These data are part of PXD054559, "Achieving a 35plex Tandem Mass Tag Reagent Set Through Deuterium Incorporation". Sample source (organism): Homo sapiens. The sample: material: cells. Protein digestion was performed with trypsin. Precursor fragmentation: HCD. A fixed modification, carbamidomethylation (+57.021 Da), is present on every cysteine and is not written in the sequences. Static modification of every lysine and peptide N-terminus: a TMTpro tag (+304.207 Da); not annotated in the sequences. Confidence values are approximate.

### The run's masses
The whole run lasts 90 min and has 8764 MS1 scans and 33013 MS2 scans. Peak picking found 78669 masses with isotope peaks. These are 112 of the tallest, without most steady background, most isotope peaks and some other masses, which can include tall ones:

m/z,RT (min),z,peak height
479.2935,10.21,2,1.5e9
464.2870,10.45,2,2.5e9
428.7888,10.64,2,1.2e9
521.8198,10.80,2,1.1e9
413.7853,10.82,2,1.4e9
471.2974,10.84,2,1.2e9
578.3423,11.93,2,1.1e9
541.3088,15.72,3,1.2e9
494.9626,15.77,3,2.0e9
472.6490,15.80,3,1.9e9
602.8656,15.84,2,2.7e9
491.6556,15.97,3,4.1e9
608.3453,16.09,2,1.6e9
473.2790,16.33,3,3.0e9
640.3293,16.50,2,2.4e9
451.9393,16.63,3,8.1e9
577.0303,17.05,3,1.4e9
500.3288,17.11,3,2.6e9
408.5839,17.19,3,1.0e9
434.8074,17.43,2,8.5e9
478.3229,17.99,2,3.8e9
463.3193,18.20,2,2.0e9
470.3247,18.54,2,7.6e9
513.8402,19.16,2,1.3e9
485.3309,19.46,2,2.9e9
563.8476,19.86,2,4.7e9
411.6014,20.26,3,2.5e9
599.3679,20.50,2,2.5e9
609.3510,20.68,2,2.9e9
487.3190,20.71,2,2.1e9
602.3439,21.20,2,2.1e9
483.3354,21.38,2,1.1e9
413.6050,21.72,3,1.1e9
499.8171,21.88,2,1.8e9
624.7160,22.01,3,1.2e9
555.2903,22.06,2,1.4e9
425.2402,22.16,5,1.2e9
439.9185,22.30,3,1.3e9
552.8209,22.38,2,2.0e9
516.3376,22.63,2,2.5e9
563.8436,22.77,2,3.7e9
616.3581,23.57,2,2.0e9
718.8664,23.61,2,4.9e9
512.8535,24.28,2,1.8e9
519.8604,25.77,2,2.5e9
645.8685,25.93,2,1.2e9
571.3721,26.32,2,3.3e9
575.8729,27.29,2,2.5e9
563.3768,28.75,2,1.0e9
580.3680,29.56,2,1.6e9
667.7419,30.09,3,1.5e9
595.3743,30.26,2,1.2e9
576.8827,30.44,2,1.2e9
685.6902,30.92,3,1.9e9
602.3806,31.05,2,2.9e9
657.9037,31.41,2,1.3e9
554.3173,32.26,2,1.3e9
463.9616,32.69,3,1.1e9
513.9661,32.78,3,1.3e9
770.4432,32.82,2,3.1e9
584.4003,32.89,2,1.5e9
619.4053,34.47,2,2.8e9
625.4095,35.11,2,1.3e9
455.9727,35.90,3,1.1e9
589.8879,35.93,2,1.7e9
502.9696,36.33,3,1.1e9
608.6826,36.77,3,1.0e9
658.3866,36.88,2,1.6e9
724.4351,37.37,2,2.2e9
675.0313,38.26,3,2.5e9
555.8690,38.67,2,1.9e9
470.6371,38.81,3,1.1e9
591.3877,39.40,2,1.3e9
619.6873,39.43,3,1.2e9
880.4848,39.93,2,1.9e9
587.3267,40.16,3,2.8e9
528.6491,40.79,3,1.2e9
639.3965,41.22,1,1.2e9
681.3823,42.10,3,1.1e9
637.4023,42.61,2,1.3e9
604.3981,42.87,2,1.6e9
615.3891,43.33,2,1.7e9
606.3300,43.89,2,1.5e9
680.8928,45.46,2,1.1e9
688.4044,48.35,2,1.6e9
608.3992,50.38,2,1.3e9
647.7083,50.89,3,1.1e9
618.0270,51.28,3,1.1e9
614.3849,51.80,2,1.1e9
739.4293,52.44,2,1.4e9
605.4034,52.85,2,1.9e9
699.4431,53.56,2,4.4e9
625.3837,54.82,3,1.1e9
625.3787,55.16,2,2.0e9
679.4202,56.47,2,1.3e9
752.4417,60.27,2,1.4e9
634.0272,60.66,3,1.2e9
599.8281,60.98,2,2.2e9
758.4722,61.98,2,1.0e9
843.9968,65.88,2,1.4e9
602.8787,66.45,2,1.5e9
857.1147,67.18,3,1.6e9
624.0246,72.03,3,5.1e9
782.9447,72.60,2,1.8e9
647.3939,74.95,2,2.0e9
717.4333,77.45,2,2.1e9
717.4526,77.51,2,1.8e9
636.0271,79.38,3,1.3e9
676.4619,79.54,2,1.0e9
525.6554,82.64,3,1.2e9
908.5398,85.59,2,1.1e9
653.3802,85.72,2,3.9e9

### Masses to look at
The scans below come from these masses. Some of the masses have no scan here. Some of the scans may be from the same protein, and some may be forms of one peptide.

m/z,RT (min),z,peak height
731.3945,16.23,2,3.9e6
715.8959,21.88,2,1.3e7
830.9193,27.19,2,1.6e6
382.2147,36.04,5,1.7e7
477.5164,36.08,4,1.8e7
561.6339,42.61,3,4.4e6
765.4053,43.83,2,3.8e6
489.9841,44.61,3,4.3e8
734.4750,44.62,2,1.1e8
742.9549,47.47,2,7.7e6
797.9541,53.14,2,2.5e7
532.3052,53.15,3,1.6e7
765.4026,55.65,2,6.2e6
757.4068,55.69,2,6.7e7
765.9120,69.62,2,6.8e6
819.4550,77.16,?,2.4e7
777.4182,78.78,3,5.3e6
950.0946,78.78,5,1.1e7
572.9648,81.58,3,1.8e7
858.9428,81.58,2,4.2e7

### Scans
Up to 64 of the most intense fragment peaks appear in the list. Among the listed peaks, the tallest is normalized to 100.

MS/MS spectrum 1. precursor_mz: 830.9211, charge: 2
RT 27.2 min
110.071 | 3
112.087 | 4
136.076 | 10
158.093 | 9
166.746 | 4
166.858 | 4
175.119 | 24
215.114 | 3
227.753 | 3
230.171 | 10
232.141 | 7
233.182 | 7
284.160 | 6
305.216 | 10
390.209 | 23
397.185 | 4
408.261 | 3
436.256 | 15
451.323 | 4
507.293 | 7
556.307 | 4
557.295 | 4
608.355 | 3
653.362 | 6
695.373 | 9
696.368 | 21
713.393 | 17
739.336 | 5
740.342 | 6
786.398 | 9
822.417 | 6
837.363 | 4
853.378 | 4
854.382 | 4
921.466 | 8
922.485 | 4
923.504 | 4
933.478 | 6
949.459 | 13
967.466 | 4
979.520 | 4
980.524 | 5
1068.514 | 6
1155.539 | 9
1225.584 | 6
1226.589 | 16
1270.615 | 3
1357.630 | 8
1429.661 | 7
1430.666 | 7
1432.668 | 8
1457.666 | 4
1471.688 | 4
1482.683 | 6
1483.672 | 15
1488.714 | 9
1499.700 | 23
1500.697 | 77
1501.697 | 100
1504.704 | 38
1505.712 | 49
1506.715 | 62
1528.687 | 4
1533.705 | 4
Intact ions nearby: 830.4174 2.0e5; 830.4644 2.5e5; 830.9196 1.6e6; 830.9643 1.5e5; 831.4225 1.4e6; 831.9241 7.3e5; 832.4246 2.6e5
Best hit: MASTINGYEGTGR (near certain, 99%)
Interpreted peaks:
110.071 | 3 unassigned
112.087 | 4 imm(R-NH3)
136.076 | 10 imm(Y)
158.093 | 9 y1-NH3
166.746 | 4 unassigned
166.858 | 4 unassigned
175.119 | 24 y1
215.114 | 3 y2-NH3
227.753 | 3 unassigned
230.171 | 10 unassigned
232.141 | 7 y2
233.182 | 7 unassigned
284.160 | 6 unassigned
305.216 | 10 tag ion
390.209 | 23 y4
397.185 | 4 unassigned
408.261 | 3 a1
436.256 | 15 b1
451.323 | 4 unassigned
507.293 | 7 b2
556.307 | 4 unassigned
557.295 | 4 unassigned
608.355 | 3 unassigned
653.362 | 6 unassigned
695.373 | 9 b4
696.368 | 21 unassigned
713.393 | 17 unassigned
739.336 | 5 y7
740.342 | 6 unassigned
786.398 | 9 unassigned
822.417 | 6 unassigned
837.363 | 4 unassigned
853.378 | 4 y8
854.382 | 4 y8 isotope
921.466 | 8 unassigned
922.485 | 4 unassigned
923.504 | 4 unassigned
933.478 | 6 unassigned
949.459 | 13 unassigned
967.466 | 4 unassigned
979.520 | 4 b7
980.524 | 5 b7 isotope
1068.514 | 6 unassigned
1155.539 | 9 unassigned
1225.584 | 6 y12
1226.589 | 16 unassigned
1270.615 | 3 unassigned
1357.630 | 8 unassigned
1429.661 | 7 unassigned
1430.666 | 7 unassigned
1432.668 | 8 unassigned
1457.666 | 4 unassigned
1471.688 | 4 unassigned
1482.683 | 6 unassigned
1483.672 | 15 unassigned
1488.714 | 9 unassigned
1499.700 | 23 unassigned
1500.697 | 77 unassigned
1501.697 | 100 unassigned
1504.704 | 38 unassigned
1505.712 | 49 unassigned
1506.715 | 62 unassigned
1528.687 | 4 unassigned
1533.705 | 4 unassigned

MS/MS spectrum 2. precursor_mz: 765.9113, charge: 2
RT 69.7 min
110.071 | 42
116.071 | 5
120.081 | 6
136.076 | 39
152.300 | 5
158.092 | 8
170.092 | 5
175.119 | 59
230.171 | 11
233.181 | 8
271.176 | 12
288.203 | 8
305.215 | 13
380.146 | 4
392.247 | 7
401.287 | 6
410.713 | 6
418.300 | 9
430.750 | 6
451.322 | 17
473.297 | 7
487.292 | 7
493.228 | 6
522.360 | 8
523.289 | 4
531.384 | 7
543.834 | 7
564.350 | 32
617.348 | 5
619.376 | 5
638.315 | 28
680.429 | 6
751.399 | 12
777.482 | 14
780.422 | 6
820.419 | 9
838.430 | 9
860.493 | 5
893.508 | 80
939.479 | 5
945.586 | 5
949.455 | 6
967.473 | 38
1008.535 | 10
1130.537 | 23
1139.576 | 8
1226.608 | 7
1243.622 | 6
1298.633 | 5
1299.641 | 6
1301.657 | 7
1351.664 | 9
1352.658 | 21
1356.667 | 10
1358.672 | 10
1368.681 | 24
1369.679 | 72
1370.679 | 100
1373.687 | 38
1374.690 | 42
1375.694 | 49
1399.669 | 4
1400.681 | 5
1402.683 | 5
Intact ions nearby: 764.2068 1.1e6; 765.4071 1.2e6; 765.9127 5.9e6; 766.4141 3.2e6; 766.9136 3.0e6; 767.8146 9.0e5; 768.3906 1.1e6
Best hit: SMDLSEYIIR (near certain, 99%)
Interpreted peaks:
110.071 | 42 unassigned
116.071 | 5 unassigned
120.081 | 6 unassigned
136.076 | 39 imm(Y)
152.300 | 5 unassigned
158.092 | 8 y1-NH3
170.092 | 5 unassigned
175.119 | 59 y1
230.171 | 11 unassigned
233.181 | 8 unassigned
271.176 | 12 y2-NH3
288.203 | 8 y2
305.215 | 13 tag ion
380.146 | 4 int(SEY)
392.247 | 7 b1
401.287 | 6 y3
410.713 | 6 unassigned
418.300 | 9 unassigned
430.750 | 6 unassigned
451.322 | 17 unassigned
473.297 | 7 unassigned
487.292 | 7 unassigned
493.228 | 6 int(LSEY)
522.360 | 8 unassigned
523.289 | 4 b2
531.384 | 7 unassigned
543.834 | 7 unassigned
564.350 | 32 y4
617.348 | 5 unassigned
619.376 | 5 unassigned
638.315 | 28 b3
680.429 | 6 unassigned
751.399 | 12 b4
777.482 | 14 unassigned
780.422 | 6 y6
820.419 | 9 b5-H2O
838.430 | 9 b5
860.493 | 5 unassigned
893.508 | 80 y7
939.479 | 5 a6
945.586 | 5 unassigned
949.455 | 6 b6-H2O
967.473 | 38 b6
1008.535 | 10 y8
1130.537 | 23 b7
1139.576 | 8 y9
1226.608 | 7 unassigned
1243.622 | 6 b8
1298.633 | 5 unassigned
1299.641 | 6 unassigned
1301.657 | 7 unassigned
1351.664 | 9 unassigned
1352.658 | 21 unassigned
1356.667 | 10 unassigned
1358.672 | 10 unassigned
1368.681 | 24 unassigned
1369.679 | 72 unassigned
1370.679 | 100 unassigned
1373.687 | 38 unassigned
1374.690 | 42 unassigned
1375.694 | 49 unassigned
1399.669 | 4 unassigned
1400.681 | 5 unassigned
1402.683 | 5 unassigned

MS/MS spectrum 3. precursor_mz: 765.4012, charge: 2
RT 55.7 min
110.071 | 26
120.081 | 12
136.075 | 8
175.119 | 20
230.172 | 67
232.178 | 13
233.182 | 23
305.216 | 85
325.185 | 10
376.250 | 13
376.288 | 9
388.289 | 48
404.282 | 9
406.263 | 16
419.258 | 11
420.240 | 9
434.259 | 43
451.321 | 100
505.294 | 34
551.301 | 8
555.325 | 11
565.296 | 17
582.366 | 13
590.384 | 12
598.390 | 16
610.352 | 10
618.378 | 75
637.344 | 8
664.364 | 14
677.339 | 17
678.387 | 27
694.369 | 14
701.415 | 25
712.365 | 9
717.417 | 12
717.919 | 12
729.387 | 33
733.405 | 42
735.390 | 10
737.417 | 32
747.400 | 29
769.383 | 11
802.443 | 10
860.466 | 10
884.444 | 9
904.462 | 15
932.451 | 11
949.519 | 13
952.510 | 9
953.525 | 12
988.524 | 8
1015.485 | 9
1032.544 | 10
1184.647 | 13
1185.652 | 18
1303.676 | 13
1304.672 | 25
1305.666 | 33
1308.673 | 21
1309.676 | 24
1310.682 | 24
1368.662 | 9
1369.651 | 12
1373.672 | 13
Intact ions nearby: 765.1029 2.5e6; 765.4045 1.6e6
Best hit: EMFGYM[Oxidation]K (near certain, 98%)
Interpreted peaks:
110.071 | 26 unassigned
120.081 | 12 imm(F)
136.075 | 8 imm(Y)
175.119 | 20 unassigned
230.172 | 67 unassigned
232.178 | 13 unassigned
233.182 | 23 unassigned
305.216 | 85 tag ion
325.185 | 10 unassigned
376.250 | 13 unassigned
376.288 | 9 unassigned
388.289 | 48 unassigned
404.282 | 9 unassigned
406.263 | 16 a1
419.258 | 11 unassigned
420.240 | 9 unassigned
434.259 | 43 b1
451.321 | 100 y1
505.294 | 34 unassigned
551.301 | 8 unassigned
555.325 | 11 unassigned
565.296 | 17 b2
582.366 | 13 unassigned
590.384 | 12 unassigned
598.390 | 16 unassigned
610.352 | 10 unassigned
618.378 | 75 unassigned
637.344 | 8 unassigned
664.364 | 14 unassigned
677.339 | 17 unassigned
678.387 | 27 unassigned
694.369 | 14 b3-H2O
701.415 | 25 unassigned
712.365 | 9 b3
717.417 | 12 unassigned
717.919 | 12 unassigned
729.387 | 33 unassigned
733.405 | 42 parent-CH4SO++
735.390 | 10 unassigned
737.417 | 32 unassigned
747.400 | 29 unassigned
769.383 | 11 b4
802.443 | 10 unassigned
860.466 | 10 unassigned
884.444 | 9 unassigned
904.462 | 15 unassigned
932.451 | 11 b5
949.519 | 13 unassigned
952.510 | 9 unassigned
953.525 | 12 unassigned
988.524 | 8 unassigned
1015.485 | 9 b6-CH4SO
1032.544 | 10 y6-CH4SO
1184.647 | 13 unassigned
1185.652 | 18 unassigned
1303.676 | 13 unassigned
1304.672 | 25 unassigned
1305.666 | 33 unassigned
1308.673 | 21 unassigned
1309.676 | 24 unassigned
1310.682 | 24 unassigned
1368.662 | 9 unassigned
1369.651 | 12 unassigned
1373.672 | 13 unassigned
Apparently also in the isolation window: NEEKPVQMMFK (3+, m/z 765.10): 598.390 is y2 | 677.339 is b3 | 860.466 is y4 | 988.524 is y5 | 1184.647 is y7

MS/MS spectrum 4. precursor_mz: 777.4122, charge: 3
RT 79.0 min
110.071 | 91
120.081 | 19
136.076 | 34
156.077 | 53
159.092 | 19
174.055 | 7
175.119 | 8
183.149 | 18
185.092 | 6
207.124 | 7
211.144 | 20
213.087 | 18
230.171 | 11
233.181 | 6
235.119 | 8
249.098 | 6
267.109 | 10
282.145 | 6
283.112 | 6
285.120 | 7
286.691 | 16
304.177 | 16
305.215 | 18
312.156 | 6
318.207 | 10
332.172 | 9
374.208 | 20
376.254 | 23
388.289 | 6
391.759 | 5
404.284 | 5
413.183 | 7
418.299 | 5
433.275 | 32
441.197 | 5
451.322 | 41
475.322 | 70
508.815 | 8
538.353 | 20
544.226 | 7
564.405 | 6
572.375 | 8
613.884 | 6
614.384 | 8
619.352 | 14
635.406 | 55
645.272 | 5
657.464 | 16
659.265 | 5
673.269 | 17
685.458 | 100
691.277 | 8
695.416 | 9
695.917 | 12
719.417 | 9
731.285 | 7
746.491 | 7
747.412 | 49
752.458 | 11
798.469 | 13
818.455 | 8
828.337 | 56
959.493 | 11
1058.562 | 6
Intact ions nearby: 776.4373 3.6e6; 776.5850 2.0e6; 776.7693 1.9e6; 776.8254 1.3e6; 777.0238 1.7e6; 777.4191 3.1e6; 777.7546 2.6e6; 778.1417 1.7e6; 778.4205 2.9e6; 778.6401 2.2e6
Best hit: AVPIPPHPIYIPPSMMEH (very likely, 90%)
Interpreted peaks:
110.071 | 91 imm(H)
120.081 | 19 unassigned
136.076 | 34 imm(Y)
156.077 | 53 y1
159.092 | 19 unassigned
174.055 | 7 unassigned
175.119 | 8 unassigned
183.149 | 18 int(PI-CO)
185.092 | 6 int(PS)
207.124 | 7 int(PH-CO)
211.144 | 20 int(PI)
213.087 | 18 unassigned
230.171 | 11 unassigned
233.181 | 6 unassigned
235.119 | 8 int(PH)
249.098 | 6 unassigned
267.109 | 10 y2-H2O
282.145 | 6 int(PPS)
283.112 | 6 unassigned
285.120 | 7 y2
286.691 | 16 unassigned
304.177 | 16 unassigned
305.215 | 18 tag ion
312.156 | 6 unassigned
318.207 | 10 unassigned
332.172 | 9 int(PPH)
374.208 | 20 int(PIY)
376.254 | 23 b1
388.289 | 6 unassigned
391.759 | 5 unassigned
404.284 | 5 unassigned
413.183 | 7 int(PPSM)
418.299 | 5 unassigned
433.275 | 32 unassigned
441.197 | 5 unassigned
451.322 | 41 unassigned
475.322 | 70 b2
508.815 | 8 b7++
538.353 | 20 unassigned
544.226 | 7 int(PPSMM)
564.405 | 6 unassigned
572.375 | 8 b3
613.884 | 6 b9++
614.384 | 8 b9++ isotope
619.352 | 14 unassigned
635.406 | 55 unassigned
645.272 | 5 unassigned
657.464 | 16 a4
659.265 | 5 unassigned
673.269 | 17 int(PPSMME)
685.458 | 100 b4
691.277 | 8 unassigned
695.416 | 9 b10++
695.917 | 12 b10++ isotope
719.417 | 9 unassigned
731.285 | 7 y6
746.491 | 7 unassigned
747.412 | 49 unassigned
752.458 | 11 unassigned
798.469 | 13 unassigned
818.455 | 8 unassigned
828.337 | 56 y7
959.493 | 11 unassigned
1058.562 | 6 unassigned

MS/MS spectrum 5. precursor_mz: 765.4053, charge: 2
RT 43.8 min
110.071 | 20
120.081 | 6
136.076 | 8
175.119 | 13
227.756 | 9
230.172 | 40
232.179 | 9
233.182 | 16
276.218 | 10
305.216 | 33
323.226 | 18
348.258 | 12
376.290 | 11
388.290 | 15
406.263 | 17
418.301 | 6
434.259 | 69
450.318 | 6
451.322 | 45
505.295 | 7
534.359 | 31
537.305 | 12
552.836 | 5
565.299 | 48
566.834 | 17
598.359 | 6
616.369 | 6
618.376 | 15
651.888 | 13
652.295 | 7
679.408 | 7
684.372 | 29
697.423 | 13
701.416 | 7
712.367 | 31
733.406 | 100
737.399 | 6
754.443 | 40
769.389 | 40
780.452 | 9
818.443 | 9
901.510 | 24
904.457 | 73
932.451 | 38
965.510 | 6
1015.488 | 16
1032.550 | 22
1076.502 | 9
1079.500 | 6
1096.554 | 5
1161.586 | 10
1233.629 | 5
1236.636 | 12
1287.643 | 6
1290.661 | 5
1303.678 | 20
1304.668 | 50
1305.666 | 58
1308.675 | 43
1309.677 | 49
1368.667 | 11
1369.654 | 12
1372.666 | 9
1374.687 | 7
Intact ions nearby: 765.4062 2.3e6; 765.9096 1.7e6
The same precursor as scan 3, but 12 min earlier. The peaks in common include scan 3's b1, b2, b3, b4, b5 and y1.
Best hit: EMFGYM[Oxidation]K (near certain, 99%)
Interpreted peaks:
110.071 | 20 unassigned
120.081 | 6 imm(F)
136.076 | 8 imm(Y)
175.119 | 13 unassigned
227.756 | 9 unassigned
230.172 | 40 unassigned
232.179 | 9 unassigned
233.182 | 16 unassigned
276.218 | 10 unassigned
305.216 | 33 tag ion
323.226 | 18 unassigned
348.258 | 12 unassigned
376.290 | 11 unassigned
388.290 | 15 unassigned
406.263 | 17 a1
418.301 | 6 unassigned
434.259 | 69 b1
450.318 | 6 unassigned
451.322 | 45 y1
505.295 | 7 unassigned
534.359 | 31 y2-CH4SO
537.305 | 12 a2
552.836 | 5 unassigned
565.299 | 48 b2
566.834 | 17 unassigned
598.359 | 6 y2
616.369 | 6 unassigned
618.376 | 15 unassigned
651.888 | 13 unassigned
652.295 | 7 unassigned
679.408 | 7 unassigned
684.372 | 29 a3
697.423 | 13 y3-CH4SO
701.416 | 7 unassigned
712.367 | 31 b3
733.406 | 100 parent-CH4SO++
737.399 | 6 unassigned
754.443 | 40 y4-CH4SO
769.389 | 40 b4
780.452 | 9 unassigned
818.443 | 9 y4
901.510 | 24 y5-CH4SO
904.457 | 73 a5
932.451 | 38 b5
965.510 | 6 y5
1015.488 | 16 b6-CH4SO
1032.550 | 22 y6-CH4SO
1076.502 | 9 unassigned
1079.500 | 6 b6
1096.554 | 5 y6
1161.586 | 10 unassigned
1233.629 | 5 unassigned
1236.636 | 12 unassigned
1287.643 | 6 unassigned
1290.661 | 5 unassigned
1303.678 | 20 unassigned
1304.668 | 50 unassigned
1305.666 | 58 unassigned
1308.675 | 43 unassigned
1309.677 | 49 unassigned
1368.667 | 11 unassigned
1369.654 | 12 unassigned
1372.666 | 9 unassigned
1374.687 | 7 unassigned

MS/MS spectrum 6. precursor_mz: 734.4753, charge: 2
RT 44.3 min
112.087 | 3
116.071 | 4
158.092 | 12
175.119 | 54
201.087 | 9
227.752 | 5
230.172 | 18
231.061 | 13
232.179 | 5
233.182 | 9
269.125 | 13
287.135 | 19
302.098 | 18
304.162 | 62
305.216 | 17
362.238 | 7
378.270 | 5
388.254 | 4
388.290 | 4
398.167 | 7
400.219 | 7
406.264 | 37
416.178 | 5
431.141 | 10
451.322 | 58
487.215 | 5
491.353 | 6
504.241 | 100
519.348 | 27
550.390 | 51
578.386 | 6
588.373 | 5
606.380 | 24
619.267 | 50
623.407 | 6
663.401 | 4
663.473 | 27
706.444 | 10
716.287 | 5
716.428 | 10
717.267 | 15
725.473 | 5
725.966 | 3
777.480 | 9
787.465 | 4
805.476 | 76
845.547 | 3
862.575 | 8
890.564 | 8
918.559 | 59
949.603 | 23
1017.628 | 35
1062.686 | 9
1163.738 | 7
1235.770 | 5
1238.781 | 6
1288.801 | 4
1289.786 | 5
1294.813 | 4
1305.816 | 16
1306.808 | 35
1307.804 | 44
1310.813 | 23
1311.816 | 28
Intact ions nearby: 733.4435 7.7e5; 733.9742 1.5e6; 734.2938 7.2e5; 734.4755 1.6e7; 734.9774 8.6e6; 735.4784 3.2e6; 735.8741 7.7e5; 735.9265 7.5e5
Best hit: TLSQAIVK (near certain, 99%)
Interpreted peaks:
112.087 | 3 unassigned
116.071 | 4 unassigned
158.092 | 12 unassigned
175.119 | 54 unassigned
201.087 | 9 unassigned
227.752 | 5 unassigned
230.172 | 18 unassigned
231.061 | 13 unassigned
232.179 | 5 unassigned
233.182 | 9 unassigned
269.125 | 13 int(SQA-H2O)
287.135 | 19 int(SQA)
302.098 | 18 unassigned
304.162 | 62 unassigned
305.216 | 17 tag ion
362.238 | 7 unassigned
378.270 | 5 a1
388.254 | 4 unassigned
388.290 | 4 unassigned
398.167 | 7 unassigned
400.219 | 7 int(LSQA)
406.264 | 37 b1
416.178 | 5 unassigned
431.141 | 10 unassigned
451.322 | 58 y1
487.215 | 5 unassigned
491.353 | 6 a2
504.241 | 100 unassigned
519.348 | 27 b2
550.390 | 51 y2
578.386 | 6 a3
588.373 | 5 b3-H2O
606.380 | 24 b3
619.267 | 50 unassigned
623.407 | 6 unassigned
663.401 | 4 unassigned
663.473 | 27 y3
706.444 | 10 unassigned
716.287 | 5 unassigned
716.428 | 10 b4-H2O
717.267 | 15 unassigned
725.473 | 5 parent-H2O++
725.966 | 3 parent-NH3++
777.480 | 9 a5
787.465 | 4 b5-H2O
805.476 | 76 b5
845.547 | 3 y5-NH3
862.575 | 8 y5
890.564 | 8 a6
918.559 | 59 b6
949.603 | 23 y6
1017.628 | 35 b7
1062.686 | 9 y7
1163.738 | 7 unassigned
1235.770 | 5 unassigned
1238.781 | 6 unassigned
1288.801 | 4 unassigned
1289.786 | 5 unassigned
1294.813 | 4 unassigned
1305.816 | 16 unassigned
1306.808 | 35 unassigned
1307.804 | 44 unassigned
1310.813 | 23 unassigned
1311.816 | 28 unassigned

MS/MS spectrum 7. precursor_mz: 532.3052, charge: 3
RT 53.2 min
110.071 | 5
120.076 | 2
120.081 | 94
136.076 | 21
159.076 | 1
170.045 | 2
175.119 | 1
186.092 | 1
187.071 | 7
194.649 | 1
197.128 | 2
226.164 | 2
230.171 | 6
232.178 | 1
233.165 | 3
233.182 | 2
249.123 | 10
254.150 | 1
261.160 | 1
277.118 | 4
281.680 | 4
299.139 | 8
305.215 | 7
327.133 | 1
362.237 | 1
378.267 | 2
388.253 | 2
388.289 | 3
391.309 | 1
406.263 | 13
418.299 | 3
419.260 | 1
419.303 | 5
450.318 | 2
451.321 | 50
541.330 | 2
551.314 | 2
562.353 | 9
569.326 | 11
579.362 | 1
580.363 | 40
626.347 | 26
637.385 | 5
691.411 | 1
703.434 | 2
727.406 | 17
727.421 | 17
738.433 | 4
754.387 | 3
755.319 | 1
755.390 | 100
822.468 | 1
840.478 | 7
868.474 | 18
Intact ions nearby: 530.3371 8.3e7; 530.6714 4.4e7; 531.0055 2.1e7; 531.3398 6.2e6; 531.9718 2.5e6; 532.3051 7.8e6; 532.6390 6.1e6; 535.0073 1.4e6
Best hit: TYGEIFEK (near certain, 99%)
Interpreted peaks:
110.071 | 5 unassigned
120.076 | 2 unassigned
120.081 | 94 imm(F)
136.076 | 21 imm(Y)
159.076 | 1 int(GE-CO)
170.045 | 2 unassigned
175.119 | 1 unassigned
186.092 | 1 unassigned
187.071 | 7 int(GE)
194.649 | 1 unassigned
197.128 | 2 unassigned
226.164 | 2 y1++
230.171 | 6 unassigned
232.178 | 1 unassigned
233.165 | 3 int(IF-CO)
233.182 | 2 unassigned
249.123 | 10 int(FE-CO)
254.150 | 1 unassigned
261.160 | 1 int(IF)
277.118 | 4 int(FE)
281.680 | 4 y2-H2O++
299.139 | 8 unassigned
305.215 | 7 tag ion
327.133 | 1 unassigned
362.237 | 1 unassigned
378.267 | 2 a1
388.253 | 2 unassigned
388.289 | 3 unassigned
391.309 | 1 unassigned
406.263 | 13 b1
418.299 | 3 unassigned
419.260 | 1 unassigned
419.303 | 5 unassigned
450.318 | 2 unassigned
451.321 | 50 y1
541.330 | 2 a2
551.314 | 2 b2-H2O
562.353 | 9 y2-H2O
569.326 | 11 b2
579.362 | 1 unassigned
580.363 | 40 y2
626.347 | 26 b3
637.385 | 5 unassigned
691.411 | 1 unassigned
703.434 | 2 unassigned
727.406 | 17 unassigned
727.421 | 17 unassigned
738.433 | 4 unassigned
754.387 | 3 unassigned
755.319 | 1 unassigned
755.390 | 100 b4
822.468 | 1 unassigned
840.478 | 7 a5
868.474 | 18 b5

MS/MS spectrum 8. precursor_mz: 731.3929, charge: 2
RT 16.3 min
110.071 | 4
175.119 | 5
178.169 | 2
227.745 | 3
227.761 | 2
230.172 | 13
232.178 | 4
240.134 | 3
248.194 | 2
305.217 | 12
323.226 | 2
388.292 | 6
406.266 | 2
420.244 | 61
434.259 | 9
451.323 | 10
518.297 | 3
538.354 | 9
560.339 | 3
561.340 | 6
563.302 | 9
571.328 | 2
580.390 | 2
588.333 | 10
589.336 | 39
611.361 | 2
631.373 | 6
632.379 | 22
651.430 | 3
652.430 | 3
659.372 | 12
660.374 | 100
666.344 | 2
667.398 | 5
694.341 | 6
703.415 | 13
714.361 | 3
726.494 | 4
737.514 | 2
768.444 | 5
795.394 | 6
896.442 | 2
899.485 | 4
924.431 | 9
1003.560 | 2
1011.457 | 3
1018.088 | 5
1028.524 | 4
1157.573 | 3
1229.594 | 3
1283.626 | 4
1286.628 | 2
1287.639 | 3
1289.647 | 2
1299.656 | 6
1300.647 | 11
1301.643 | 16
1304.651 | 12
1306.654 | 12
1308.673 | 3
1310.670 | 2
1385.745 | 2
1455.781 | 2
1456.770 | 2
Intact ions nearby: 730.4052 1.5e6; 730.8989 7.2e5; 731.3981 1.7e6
Best hit: EEMTESK (near certain, 99%)
Interpreted peaks:
110.071 | 4 unassigned
175.119 | 5 unassigned
178.169 | 2 unassigned
227.745 | 3 unassigned
227.761 | 2 unassigned
230.172 | 13 unassigned
232.178 | 4 unassigned
240.134 | 3 unassigned
248.194 | 2 unassigned
305.217 | 12 tag ion
323.226 | 2 unassigned
388.292 | 6 unassigned
406.266 | 2 a1
420.244 | 61 unassigned
434.259 | 9 b1
451.323 | 10 y1
518.297 | 3 unassigned
538.354 | 9 y2
560.339 | 3 unassigned
561.340 | 6 unassigned
563.302 | 9 b2
571.328 | 2 unassigned
580.390 | 2 unassigned
588.333 | 10 unassigned
589.336 | 39 unassigned
611.361 | 2 unassigned
631.373 | 6 unassigned
632.379 | 22 unassigned
651.430 | 3 unassigned
652.430 | 3 unassigned
659.372 | 12 unassigned
660.374 | 100 unassigned
666.344 | 2 a3
667.398 | 5 y3
694.341 | 6 b3
703.415 | 13 unassigned
714.361 | 3 unassigned
726.494 | 4 unassigned
737.514 | 2 unassigned
768.444 | 5 y4
795.394 | 6 b4
896.442 | 2 a5
899.485 | 4 y5
924.431 | 9 b5
1003.560 | 2 unassigned
1011.457 | 3 b6
1018.088 | 5 unassigned
1028.524 | 4 y6
1157.573 | 3 unassigned
1229.594 | 3 unassigned
1283.626 | 4 unassigned
1286.628 | 2 unassigned
1287.639 | 3 unassigned
1289.647 | 2 unassigned
1299.656 | 6 unassigned
1300.647 | 11 unassigned
1301.643 | 16 unassigned
1304.651 | 12 unassigned
1306.654 | 12 unassigned
1308.673 | 3 unassigned
1310.670 | 2 unassigned
1385.745 | 2 unassigned
1455.781 | 2 unassigned
1456.770 | 2 unassigned

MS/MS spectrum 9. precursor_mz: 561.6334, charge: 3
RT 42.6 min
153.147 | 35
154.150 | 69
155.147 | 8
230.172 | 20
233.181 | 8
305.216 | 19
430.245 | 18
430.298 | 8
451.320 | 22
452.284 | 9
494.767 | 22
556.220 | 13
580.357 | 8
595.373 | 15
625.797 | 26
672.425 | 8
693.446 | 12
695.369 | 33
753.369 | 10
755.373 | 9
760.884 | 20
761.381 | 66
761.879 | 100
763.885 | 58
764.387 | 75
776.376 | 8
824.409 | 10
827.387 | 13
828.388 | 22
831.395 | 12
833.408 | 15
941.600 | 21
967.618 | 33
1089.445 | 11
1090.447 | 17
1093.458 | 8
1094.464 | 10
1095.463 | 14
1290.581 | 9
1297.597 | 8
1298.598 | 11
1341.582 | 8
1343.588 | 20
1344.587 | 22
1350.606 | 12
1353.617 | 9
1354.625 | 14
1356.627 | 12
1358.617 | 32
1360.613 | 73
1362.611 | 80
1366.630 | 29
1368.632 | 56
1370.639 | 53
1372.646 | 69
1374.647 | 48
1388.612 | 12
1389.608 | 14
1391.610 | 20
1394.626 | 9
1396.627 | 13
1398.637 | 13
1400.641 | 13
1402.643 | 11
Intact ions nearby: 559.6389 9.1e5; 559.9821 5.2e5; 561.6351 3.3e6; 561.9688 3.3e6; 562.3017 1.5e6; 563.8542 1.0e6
Best hit: FQDELESGK with a sodium ion in place of a proton (+21.982 Da); the site is not settled (long shot, 30%)
Interpreted peaks:
153.147 | 35 unassigned
154.150 | 69 unassigned
155.147 | 8 unassigned
230.172 | 20 unassigned
233.181 | 8 unassigned
305.216 | 19 tag ion
430.245 | 18 y5++
430.298 | 8 unassigned
451.320 | 22 y1
452.284 | 9 b1
494.767 | 22 y6++
556.220 | 13 unassigned
580.357 | 8 unassigned
595.373 | 15 y3
625.797 | 26 unassigned
672.425 | 8 unassigned
693.446 | 12 unassigned
695.369 | 33 b3
753.369 | 10 unassigned
755.373 | 9 unassigned
760.884 | 20 unassigned
761.381 | 66 unassigned
761.879 | 100 unassigned
763.885 | 58 unassigned
764.387 | 75 unassigned
776.376 | 8 unassigned
824.409 | 10 b4
827.387 | 13 unassigned
828.388 | 22 unassigned
831.395 | 12 unassigned
833.408 | 15 unassigned
941.600 | 21 unassigned
967.618 | 33 unassigned
1089.445 | 11 unassigned
1090.447 | 17 unassigned
1093.458 | 8 unassigned
1094.464 | 10 unassigned
1095.463 | 14 unassigned
1290.581 | 9 unassigned
1297.597 | 8 unassigned
1298.598 | 11 unassigned
1341.582 | 8 unassigned
1343.588 | 20 unassigned
1344.587 | 22 unassigned
1350.606 | 12 unassigned
1353.617 | 9 unassigned
1354.625 | 14 unassigned
1356.627 | 12 unassigned
1358.617 | 32 unassigned
1360.613 | 73 unassigned
1362.611 | 80 unassigned
1366.630 | 29 unassigned
1368.632 | 56 unassigned
1370.639 | 53 unassigned
1372.646 | 69 unassigned
1374.647 | 48 unassigned
1388.612 | 12 unassigned
1389.608 | 14 unassigned
1391.610 | 20 unassigned
1394.626 | 9 unassigned
1396.627 | 13 unassigned
1398.637 | 13 unassigned
1400.641 | 13 unassigned
1402.643 | 11 unassigned

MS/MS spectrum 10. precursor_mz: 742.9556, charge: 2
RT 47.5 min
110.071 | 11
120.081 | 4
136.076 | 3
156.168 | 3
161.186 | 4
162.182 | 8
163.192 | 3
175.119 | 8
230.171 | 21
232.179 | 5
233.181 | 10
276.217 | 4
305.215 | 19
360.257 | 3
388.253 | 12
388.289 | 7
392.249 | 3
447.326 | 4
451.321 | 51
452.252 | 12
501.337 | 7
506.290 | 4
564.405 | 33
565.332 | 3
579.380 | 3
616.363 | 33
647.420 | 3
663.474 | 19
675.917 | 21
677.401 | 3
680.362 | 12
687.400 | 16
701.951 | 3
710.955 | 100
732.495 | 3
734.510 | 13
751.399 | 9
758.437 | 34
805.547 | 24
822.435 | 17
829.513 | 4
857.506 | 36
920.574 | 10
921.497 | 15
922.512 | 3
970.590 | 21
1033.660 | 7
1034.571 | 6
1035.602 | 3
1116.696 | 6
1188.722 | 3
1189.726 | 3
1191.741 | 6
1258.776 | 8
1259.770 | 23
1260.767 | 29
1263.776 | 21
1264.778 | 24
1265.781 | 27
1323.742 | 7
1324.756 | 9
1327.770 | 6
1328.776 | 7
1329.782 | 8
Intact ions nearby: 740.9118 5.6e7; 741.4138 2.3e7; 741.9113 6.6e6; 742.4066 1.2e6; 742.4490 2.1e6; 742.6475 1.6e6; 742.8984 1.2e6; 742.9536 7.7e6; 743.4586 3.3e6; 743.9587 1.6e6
Best hit: M[Oxidation]LDAAVIK (near certain, 99%)
Interpreted peaks:
110.071 | 11 unassigned
120.081 | 4 unassigned
136.076 | 3 unassigned
156.168 | 3 unassigned
161.186 | 4 unassigned
162.182 | 8 unassigned
163.192 | 3 unassigned
175.119 | 8 unassigned
230.171 | 21 unassigned
232.179 | 5 unassigned
233.181 | 10 unassigned
276.217 | 4 unassigned
305.215 | 19 tag ion
360.257 | 3 unassigned
388.253 | 12 unassigned
388.289 | 7 unassigned
392.249 | 3 unassigned
447.326 | 4 unassigned
451.321 | 51 y1
452.252 | 12 b1
501.337 | 7 b2-CH4SO
506.290 | 4 unassigned
564.405 | 33 y2
565.332 | 3 b2
579.380 | 3 unassigned
616.363 | 33 b3-CH4SO
647.420 | 3 unassigned
663.474 | 19 y3
675.917 | 21 unassigned
677.401 | 3 unassigned
680.362 | 12 b3
687.400 | 16 b4-CH4SO
701.951 | 3 unassigned
710.955 | 100 parent-CH4SO++
732.495 | 3 unassigned
734.510 | 13 y4
751.399 | 9 b4
758.437 | 34 b5-CH4SO
805.547 | 24 y5
822.435 | 17 b5
829.513 | 4 unassigned
857.506 | 36 b6-CH4SO
920.574 | 10 y6
921.497 | 15 b6
922.512 | 3 unassigned
970.590 | 21 b7-CH4SO
1033.660 | 7 y7
1034.571 | 6 unassigned
1035.602 | 3 unassigned
1116.696 | 6 unassigned
1188.722 | 3 unassigned
1189.726 | 3 unassigned
1191.741 | 6 unassigned
1258.776 | 8 unassigned
1259.770 | 23 unassigned
1260.767 | 29 unassigned
1263.776 | 21 unassigned
1264.778 | 24 unassigned
1265.781 | 27 unassigned
1323.742 | 7 unassigned
1324.756 | 9 unassigned
1327.770 | 6 unassigned
1328.776 | 7 unassigned
1329.782 | 8 unassigned

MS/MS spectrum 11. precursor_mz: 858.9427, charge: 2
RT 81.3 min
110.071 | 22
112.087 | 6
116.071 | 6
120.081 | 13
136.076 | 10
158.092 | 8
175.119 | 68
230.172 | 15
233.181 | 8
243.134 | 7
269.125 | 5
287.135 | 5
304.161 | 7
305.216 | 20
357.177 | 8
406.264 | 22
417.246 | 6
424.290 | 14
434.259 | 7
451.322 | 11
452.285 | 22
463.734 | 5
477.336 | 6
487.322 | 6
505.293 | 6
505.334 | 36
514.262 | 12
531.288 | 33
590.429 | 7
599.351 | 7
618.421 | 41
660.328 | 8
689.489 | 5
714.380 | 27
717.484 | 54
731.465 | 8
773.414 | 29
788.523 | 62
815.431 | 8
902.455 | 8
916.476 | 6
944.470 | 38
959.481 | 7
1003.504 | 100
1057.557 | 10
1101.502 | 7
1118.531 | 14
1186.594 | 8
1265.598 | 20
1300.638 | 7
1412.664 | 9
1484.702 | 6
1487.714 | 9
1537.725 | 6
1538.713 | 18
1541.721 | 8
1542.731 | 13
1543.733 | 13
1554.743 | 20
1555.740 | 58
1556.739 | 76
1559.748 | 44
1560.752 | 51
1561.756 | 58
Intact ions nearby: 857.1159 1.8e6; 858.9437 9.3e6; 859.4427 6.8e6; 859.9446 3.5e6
Best hit: FFDTELENLER (near certain, 99%)
Interpreted peaks:
110.071 | 22 unassigned
112.087 | 6 imm(R-NH3)
116.071 | 6 unassigned
120.081 | 13 imm(F)
136.076 | 10 unassigned
158.092 | 8 y1-NH3
175.119 | 68 y1
230.172 | 15 unassigned
233.181 | 8 unassigned
243.134 | 7 unassigned
269.125 | 5 unassigned
287.135 | 5 y2-NH3
304.161 | 7 y2
305.216 | 20 tag ion
357.177 | 8 int(LEN)
406.264 | 22 unassigned
417.246 | 6 y3
424.290 | 14 a1
434.259 | 7 unassigned
451.322 | 11 unassigned
452.285 | 22 b1
463.734 | 5 unassigned
477.336 | 6 unassigned
487.322 | 6 unassigned
505.293 | 6 unassigned
505.334 | 36 unassigned
514.262 | 12 y4-NH3
531.288 | 33 y4
590.429 | 7 unassigned
599.351 | 7 b2
618.421 | 41 unassigned
660.328 | 8 y5
689.489 | 5 unassigned
714.380 | 27 b3
717.484 | 54 unassigned
731.465 | 8 unassigned
773.414 | 29 y6
788.523 | 62 unassigned
815.431 | 8 b4
902.455 | 8 y7
916.476 | 6 a5
944.470 | 38 b5
959.481 | 7 unassigned
1003.504 | 100 y8
1057.557 | 10 b6
1101.502 | 7 y9-NH3
1118.531 | 14 y9
1186.594 | 8 b7
1265.598 | 20 y10
1300.638 | 7 b8
1412.664 | 9 unassigned
1484.702 | 6 unassigned
1487.714 | 9 unassigned
1537.725 | 6 unassigned
1538.713 | 18 unassigned
1541.721 | 8 unassigned
1542.731 | 13 unassigned
1543.733 | 13 unassigned
1554.743 | 20 unassigned
1555.740 | 58 unassigned
1556.739 | 76 unassigned
1559.748 | 44 unassigned
1560.752 | 51 unassigned
1561.756 | 58 unassigned

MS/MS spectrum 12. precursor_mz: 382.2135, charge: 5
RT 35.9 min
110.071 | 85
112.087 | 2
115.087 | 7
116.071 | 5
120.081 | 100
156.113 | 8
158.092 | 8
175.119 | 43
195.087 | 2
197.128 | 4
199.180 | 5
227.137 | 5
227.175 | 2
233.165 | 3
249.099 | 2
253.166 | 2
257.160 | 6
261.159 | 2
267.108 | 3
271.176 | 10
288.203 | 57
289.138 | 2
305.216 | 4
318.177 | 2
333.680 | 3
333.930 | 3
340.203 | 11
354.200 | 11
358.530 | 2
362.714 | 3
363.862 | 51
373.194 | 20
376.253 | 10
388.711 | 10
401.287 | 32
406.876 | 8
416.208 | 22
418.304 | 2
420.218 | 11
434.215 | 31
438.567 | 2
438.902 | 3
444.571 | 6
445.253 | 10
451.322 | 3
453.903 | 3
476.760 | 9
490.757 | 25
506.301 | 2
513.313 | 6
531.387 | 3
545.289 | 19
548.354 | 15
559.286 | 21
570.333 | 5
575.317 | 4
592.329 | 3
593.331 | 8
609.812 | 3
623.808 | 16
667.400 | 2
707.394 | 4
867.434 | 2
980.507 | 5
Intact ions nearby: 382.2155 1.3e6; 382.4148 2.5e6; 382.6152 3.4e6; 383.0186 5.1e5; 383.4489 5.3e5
Best hit: AHGHCLHEIFLLR (near certain, 99%)
Interpreted peaks:
110.071 | 85 imm(H)
112.087 | 2 imm(R-NH3)
115.087 | 7 unassigned
116.071 | 5 unassigned
120.081 | 100 imm(F)
156.113 | 8 unassigned
158.092 | 8 y1-NH3
175.119 | 43 y1
195.087 | 2 int(HG)
197.128 | 4 unassigned
199.180 | 5 int(LL-CO)
227.137 | 5 unassigned
227.175 | 2 int(LL)
233.165 | 3 int(IF-CO)
249.099 | 2 int(HE-H2O)
253.166 | 2 unassigned
257.160 | 6 b2++
261.159 | 2 int(IF)
267.108 | 3 int(HE)
271.176 | 10 y2-NH3
288.203 | 57 y2
289.138 | 2 unassigned
305.216 | 4 tag ion
318.177 | 2 unassigned
333.680 | 3 unassigned
333.930 | 3 unassigned
340.203 | 11 unassigned
354.200 | 11 b4++
358.530 | 2 unassigned
362.714 | 3 unassigned
363.862 | 51 unassigned
373.194 | 20 b7+++
376.253 | 10 b1
388.711 | 10 unassigned
401.287 | 32 y3
406.876 | 8 unassigned
416.208 | 22 b8+++
418.304 | 2 unassigned
420.218 | 11 unassigned
434.215 | 31 b5++
438.567 | 2 unassigned
438.902 | 3 unassigned
444.571 | 6 unassigned
445.253 | 10 unassigned
451.322 | 3 unassigned
453.903 | 3 b9+++
476.760 | 9 unassigned
490.757 | 25 b6++
506.301 | 2 unassigned
513.313 | 6 b2
531.387 | 3 unassigned
545.289 | 19 unassigned
548.354 | 15 y4
559.286 | 21 b7++
570.333 | 5 b3
575.317 | 4 unassigned
592.329 | 3 unassigned
593.331 | 8 unassigned
609.812 | 3 unassigned
623.808 | 16 b8++
667.400 | 2 unassigned
707.394 | 4 b4
867.434 | 2 unassigned
980.507 | 5 b6

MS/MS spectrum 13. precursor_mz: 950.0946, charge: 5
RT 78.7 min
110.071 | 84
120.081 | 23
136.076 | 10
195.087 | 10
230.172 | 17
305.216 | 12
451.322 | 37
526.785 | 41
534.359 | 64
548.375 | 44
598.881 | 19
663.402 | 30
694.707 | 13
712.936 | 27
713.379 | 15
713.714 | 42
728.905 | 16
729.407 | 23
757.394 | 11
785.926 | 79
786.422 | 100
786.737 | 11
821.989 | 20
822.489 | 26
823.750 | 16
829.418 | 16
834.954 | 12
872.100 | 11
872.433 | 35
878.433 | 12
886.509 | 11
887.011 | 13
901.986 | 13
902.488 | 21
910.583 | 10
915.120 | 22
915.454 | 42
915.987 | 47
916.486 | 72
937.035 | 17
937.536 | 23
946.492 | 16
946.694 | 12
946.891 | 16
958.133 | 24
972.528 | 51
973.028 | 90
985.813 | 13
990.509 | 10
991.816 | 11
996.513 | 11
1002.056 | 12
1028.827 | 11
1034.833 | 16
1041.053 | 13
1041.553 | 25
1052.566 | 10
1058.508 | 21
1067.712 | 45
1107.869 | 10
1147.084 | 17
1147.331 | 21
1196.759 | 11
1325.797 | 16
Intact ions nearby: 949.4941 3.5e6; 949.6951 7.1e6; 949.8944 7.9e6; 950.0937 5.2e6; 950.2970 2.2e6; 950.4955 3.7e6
Best hit: NGSFWRPPPLNPYLHGMSEEQETEAFVEEPSKK as its M+3 isotope (toss-up, 60%); NGSFWRPPPLN[Deamidated]PYLHGMSEEQETEAFVEEPSKK as its M+2 isotope (long shot, 30%)
Interpreted peaks under the best match:
110.071 | 84 imm(H)
120.081 | 23 imm(F)
136.076 | 10 imm(Y)
195.087 | 10 int(HG)
230.172 | 17 unassigned
305.216 | 12 tag ion
451.322 | 37 y1
526.785 | 41 b6++
534.359 | 64 y4++
548.375 | 44 unassigned
598.881 | 19 y5++
663.402 | 30 y6++
694.707 | 13 unassigned
712.936 | 27 y7++
713.379 | 15 b16+++
713.714 | 42 b16+++ isotope
728.905 | 16 b10++
729.407 | 23 b10++ isotope
757.394 | 11 unassigned
785.926 | 79 b11++
786.422 | 100 b11++ isotope
786.737 | 11 unassigned
821.989 | 20 y9++
822.489 | 26 y9++ isotope
823.750 | 16 unassigned
829.418 | 16 unassigned
834.954 | 12 unassigned
872.100 | 11 b20+++
872.433 | 35 b20+++ isotope
878.433 | 12 unassigned
886.509 | 11 y10++
887.011 | 13 y10++ isotope
901.986 | 13 unassigned
902.488 | 21 unassigned
910.583 | 10 unassigned
915.120 | 22 unassigned
915.454 | 42 unassigned
915.987 | 47 b13++
916.486 | 72 b13++ isotope
937.035 | 17 y11++
937.536 | 23 y11++ isotope
946.492 | 16 unassigned
946.694 | 12 unassigned
946.891 | 16 unassigned
958.133 | 24 unassigned
972.528 | 51 b14++
973.028 | 90 b14++ isotope
985.813 | 13 unassigned
990.509 | 10 unassigned
991.816 | 11 unassigned
996.513 | 11 unassigned
1002.056 | 12 unassigned
1028.827 | 11 unassigned
1034.833 | 16 unassigned
1041.053 | 13 b15++
1041.553 | 25 b15++ isotope
1052.566 | 10 b6
1058.508 | 21 unassigned
1067.712 | 45 y4
1107.869 | 10 unassigned
1147.084 | 17 unassigned
1147.331 | 21 unassigned
1196.759 | 11 y5
1325.797 | 16 y6

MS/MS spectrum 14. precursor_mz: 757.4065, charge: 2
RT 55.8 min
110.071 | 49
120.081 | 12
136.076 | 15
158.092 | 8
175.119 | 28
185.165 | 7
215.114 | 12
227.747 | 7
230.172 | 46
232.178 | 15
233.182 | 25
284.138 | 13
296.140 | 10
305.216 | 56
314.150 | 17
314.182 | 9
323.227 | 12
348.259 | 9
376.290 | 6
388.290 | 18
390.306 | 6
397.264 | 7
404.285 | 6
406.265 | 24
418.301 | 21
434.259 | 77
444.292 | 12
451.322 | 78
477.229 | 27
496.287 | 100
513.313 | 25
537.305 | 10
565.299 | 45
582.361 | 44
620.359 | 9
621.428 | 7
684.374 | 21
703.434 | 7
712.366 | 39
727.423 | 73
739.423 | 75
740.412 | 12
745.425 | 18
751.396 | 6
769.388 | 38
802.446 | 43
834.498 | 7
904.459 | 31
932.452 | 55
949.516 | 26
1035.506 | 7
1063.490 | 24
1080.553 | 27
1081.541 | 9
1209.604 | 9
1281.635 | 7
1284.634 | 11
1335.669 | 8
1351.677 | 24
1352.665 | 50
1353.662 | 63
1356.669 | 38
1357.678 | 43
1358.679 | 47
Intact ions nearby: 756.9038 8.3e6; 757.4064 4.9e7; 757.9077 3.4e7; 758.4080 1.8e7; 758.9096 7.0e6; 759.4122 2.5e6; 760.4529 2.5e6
Compared with scan 3, the neutral mass is about 15.99 Da lighter. Shared peaks include that scan's b1, b2, b3, b4, b5 and y1.
Best hit: EMFGYMK (near certain, 99%)
Interpreted peaks:
110.071 | 49 unassigned
120.081 | 12 imm(F)
136.076 | 15 imm(Y)
158.092 | 8 unassigned
175.119 | 28 unassigned
185.165 | 7 unassigned
215.114 | 12 unassigned
227.747 | 7 unassigned
230.172 | 46 unassigned
232.178 | 15 unassigned
233.182 | 25 unassigned
284.138 | 13 unassigned
296.140 | 10 unassigned
305.216 | 56 tag ion
314.150 | 17 unassigned
314.182 | 9 unassigned
323.227 | 12 unassigned
348.259 | 9 unassigned
376.290 | 6 unassigned
388.290 | 18 unassigned
390.306 | 6 unassigned
397.264 | 7 unassigned
404.285 | 6 unassigned
406.265 | 24 a1
418.301 | 21 unassigned
434.259 | 77 b1
444.292 | 12 unassigned
451.322 | 78 y1
477.229 | 27 unassigned
496.287 | 100 unassigned
513.313 | 25 unassigned
537.305 | 10 a2
565.299 | 45 b2
582.361 | 44 y2
620.359 | 9 unassigned
621.428 | 7 unassigned
684.374 | 21 a3
703.434 | 7 unassigned
712.366 | 39 b3
727.423 | 73 unassigned
739.423 | 75 unassigned
740.412 | 12 unassigned
745.425 | 18 y3
751.396 | 6 unassigned
769.388 | 38 b4
802.446 | 43 y4
834.498 | 7 unassigned
904.459 | 31 a5
932.452 | 55 b5
949.516 | 26 y5
1035.506 | 7 unassigned
1063.490 | 24 b6
1080.553 | 27 y6
1081.541 | 9 unassigned
1209.604 | 9 unassigned
1281.635 | 7 unassigned
1284.634 | 11 unassigned
1335.669 | 8 unassigned
1351.677 | 24 unassigned
1352.665 | 50 unassigned
1353.662 | 63 unassigned
1356.669 | 38 unassigned
1357.678 | 43 unassigned
1358.679 | 47 unassigned

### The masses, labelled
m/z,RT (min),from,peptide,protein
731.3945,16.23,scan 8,EEMTESK,U2SURP
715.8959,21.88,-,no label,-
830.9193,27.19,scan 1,MASTINGYEGTGR,NAT10
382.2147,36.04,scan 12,AHGHCLHEIFLLR,AGPS
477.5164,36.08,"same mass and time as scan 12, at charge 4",AHGHCLHEIFLLR,AGPS
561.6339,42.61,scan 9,"FQDELESGK and a sodium ion in place of a proton (+21.982 Da), position not fixed by the fragments (only a guess)","U2SURP, if the peptide is right"
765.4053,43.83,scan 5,EMFGYM[Oxidation]K,NDUFC2 (or a close relative)
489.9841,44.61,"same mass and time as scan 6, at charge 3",TLSQAIVK,U2SURP
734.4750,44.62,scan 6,TLSQAIVK,U2SURP
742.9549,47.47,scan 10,M[Oxidation]LDAAVIK,SRRT
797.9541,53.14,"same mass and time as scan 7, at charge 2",TYGEIFEK,NDUFC2
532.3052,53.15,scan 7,TYGEIFEK,NDUFC2
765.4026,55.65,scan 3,EMFGYM[Oxidation]K,NDUFC2 (or a close relative)
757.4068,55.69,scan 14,EMFGYMK,NDUFC2 (or a close relative)
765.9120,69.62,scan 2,SMDLSEYIIR,NAT10
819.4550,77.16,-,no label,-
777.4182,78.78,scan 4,AVPIPPHPIYIPPSMMEH,U2SURP
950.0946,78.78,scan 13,NGSFWRPPPLNPYLHGMSEEQETEAFVEEPSKK as its M+3 isotope (uncertain),U2SURP
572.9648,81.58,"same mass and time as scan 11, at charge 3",FFDTELENLER,STK10
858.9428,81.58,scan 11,FFDTELENLER,STK10

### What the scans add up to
- Scans 1 and 2: 2 peptides of RNA cytidine acetyltransferase (NAT10, Q9H0A0). These scans cover residues 409-421 and 957-966 of its 1025 residues.
- Scans 3, 5, 7 and 14: 2 peptides of NADH dehydrogenase [ubiquinone] 1 subunit C2 (NDUFC2, O95298). These scans cover residues 88-94 and 107-114 of its 119 residues. 1 of the peptides could also come from a close relative.
- Scans 4, 6, 8 and 13: 4 peptides of U2 snRNP-associated SURP motif-containing protein (U2SURP, O15042). These scans cover residues 355-372, 411-418, 499-531 and 823-829 of its 1029 residues. Scan 9 may belong here too.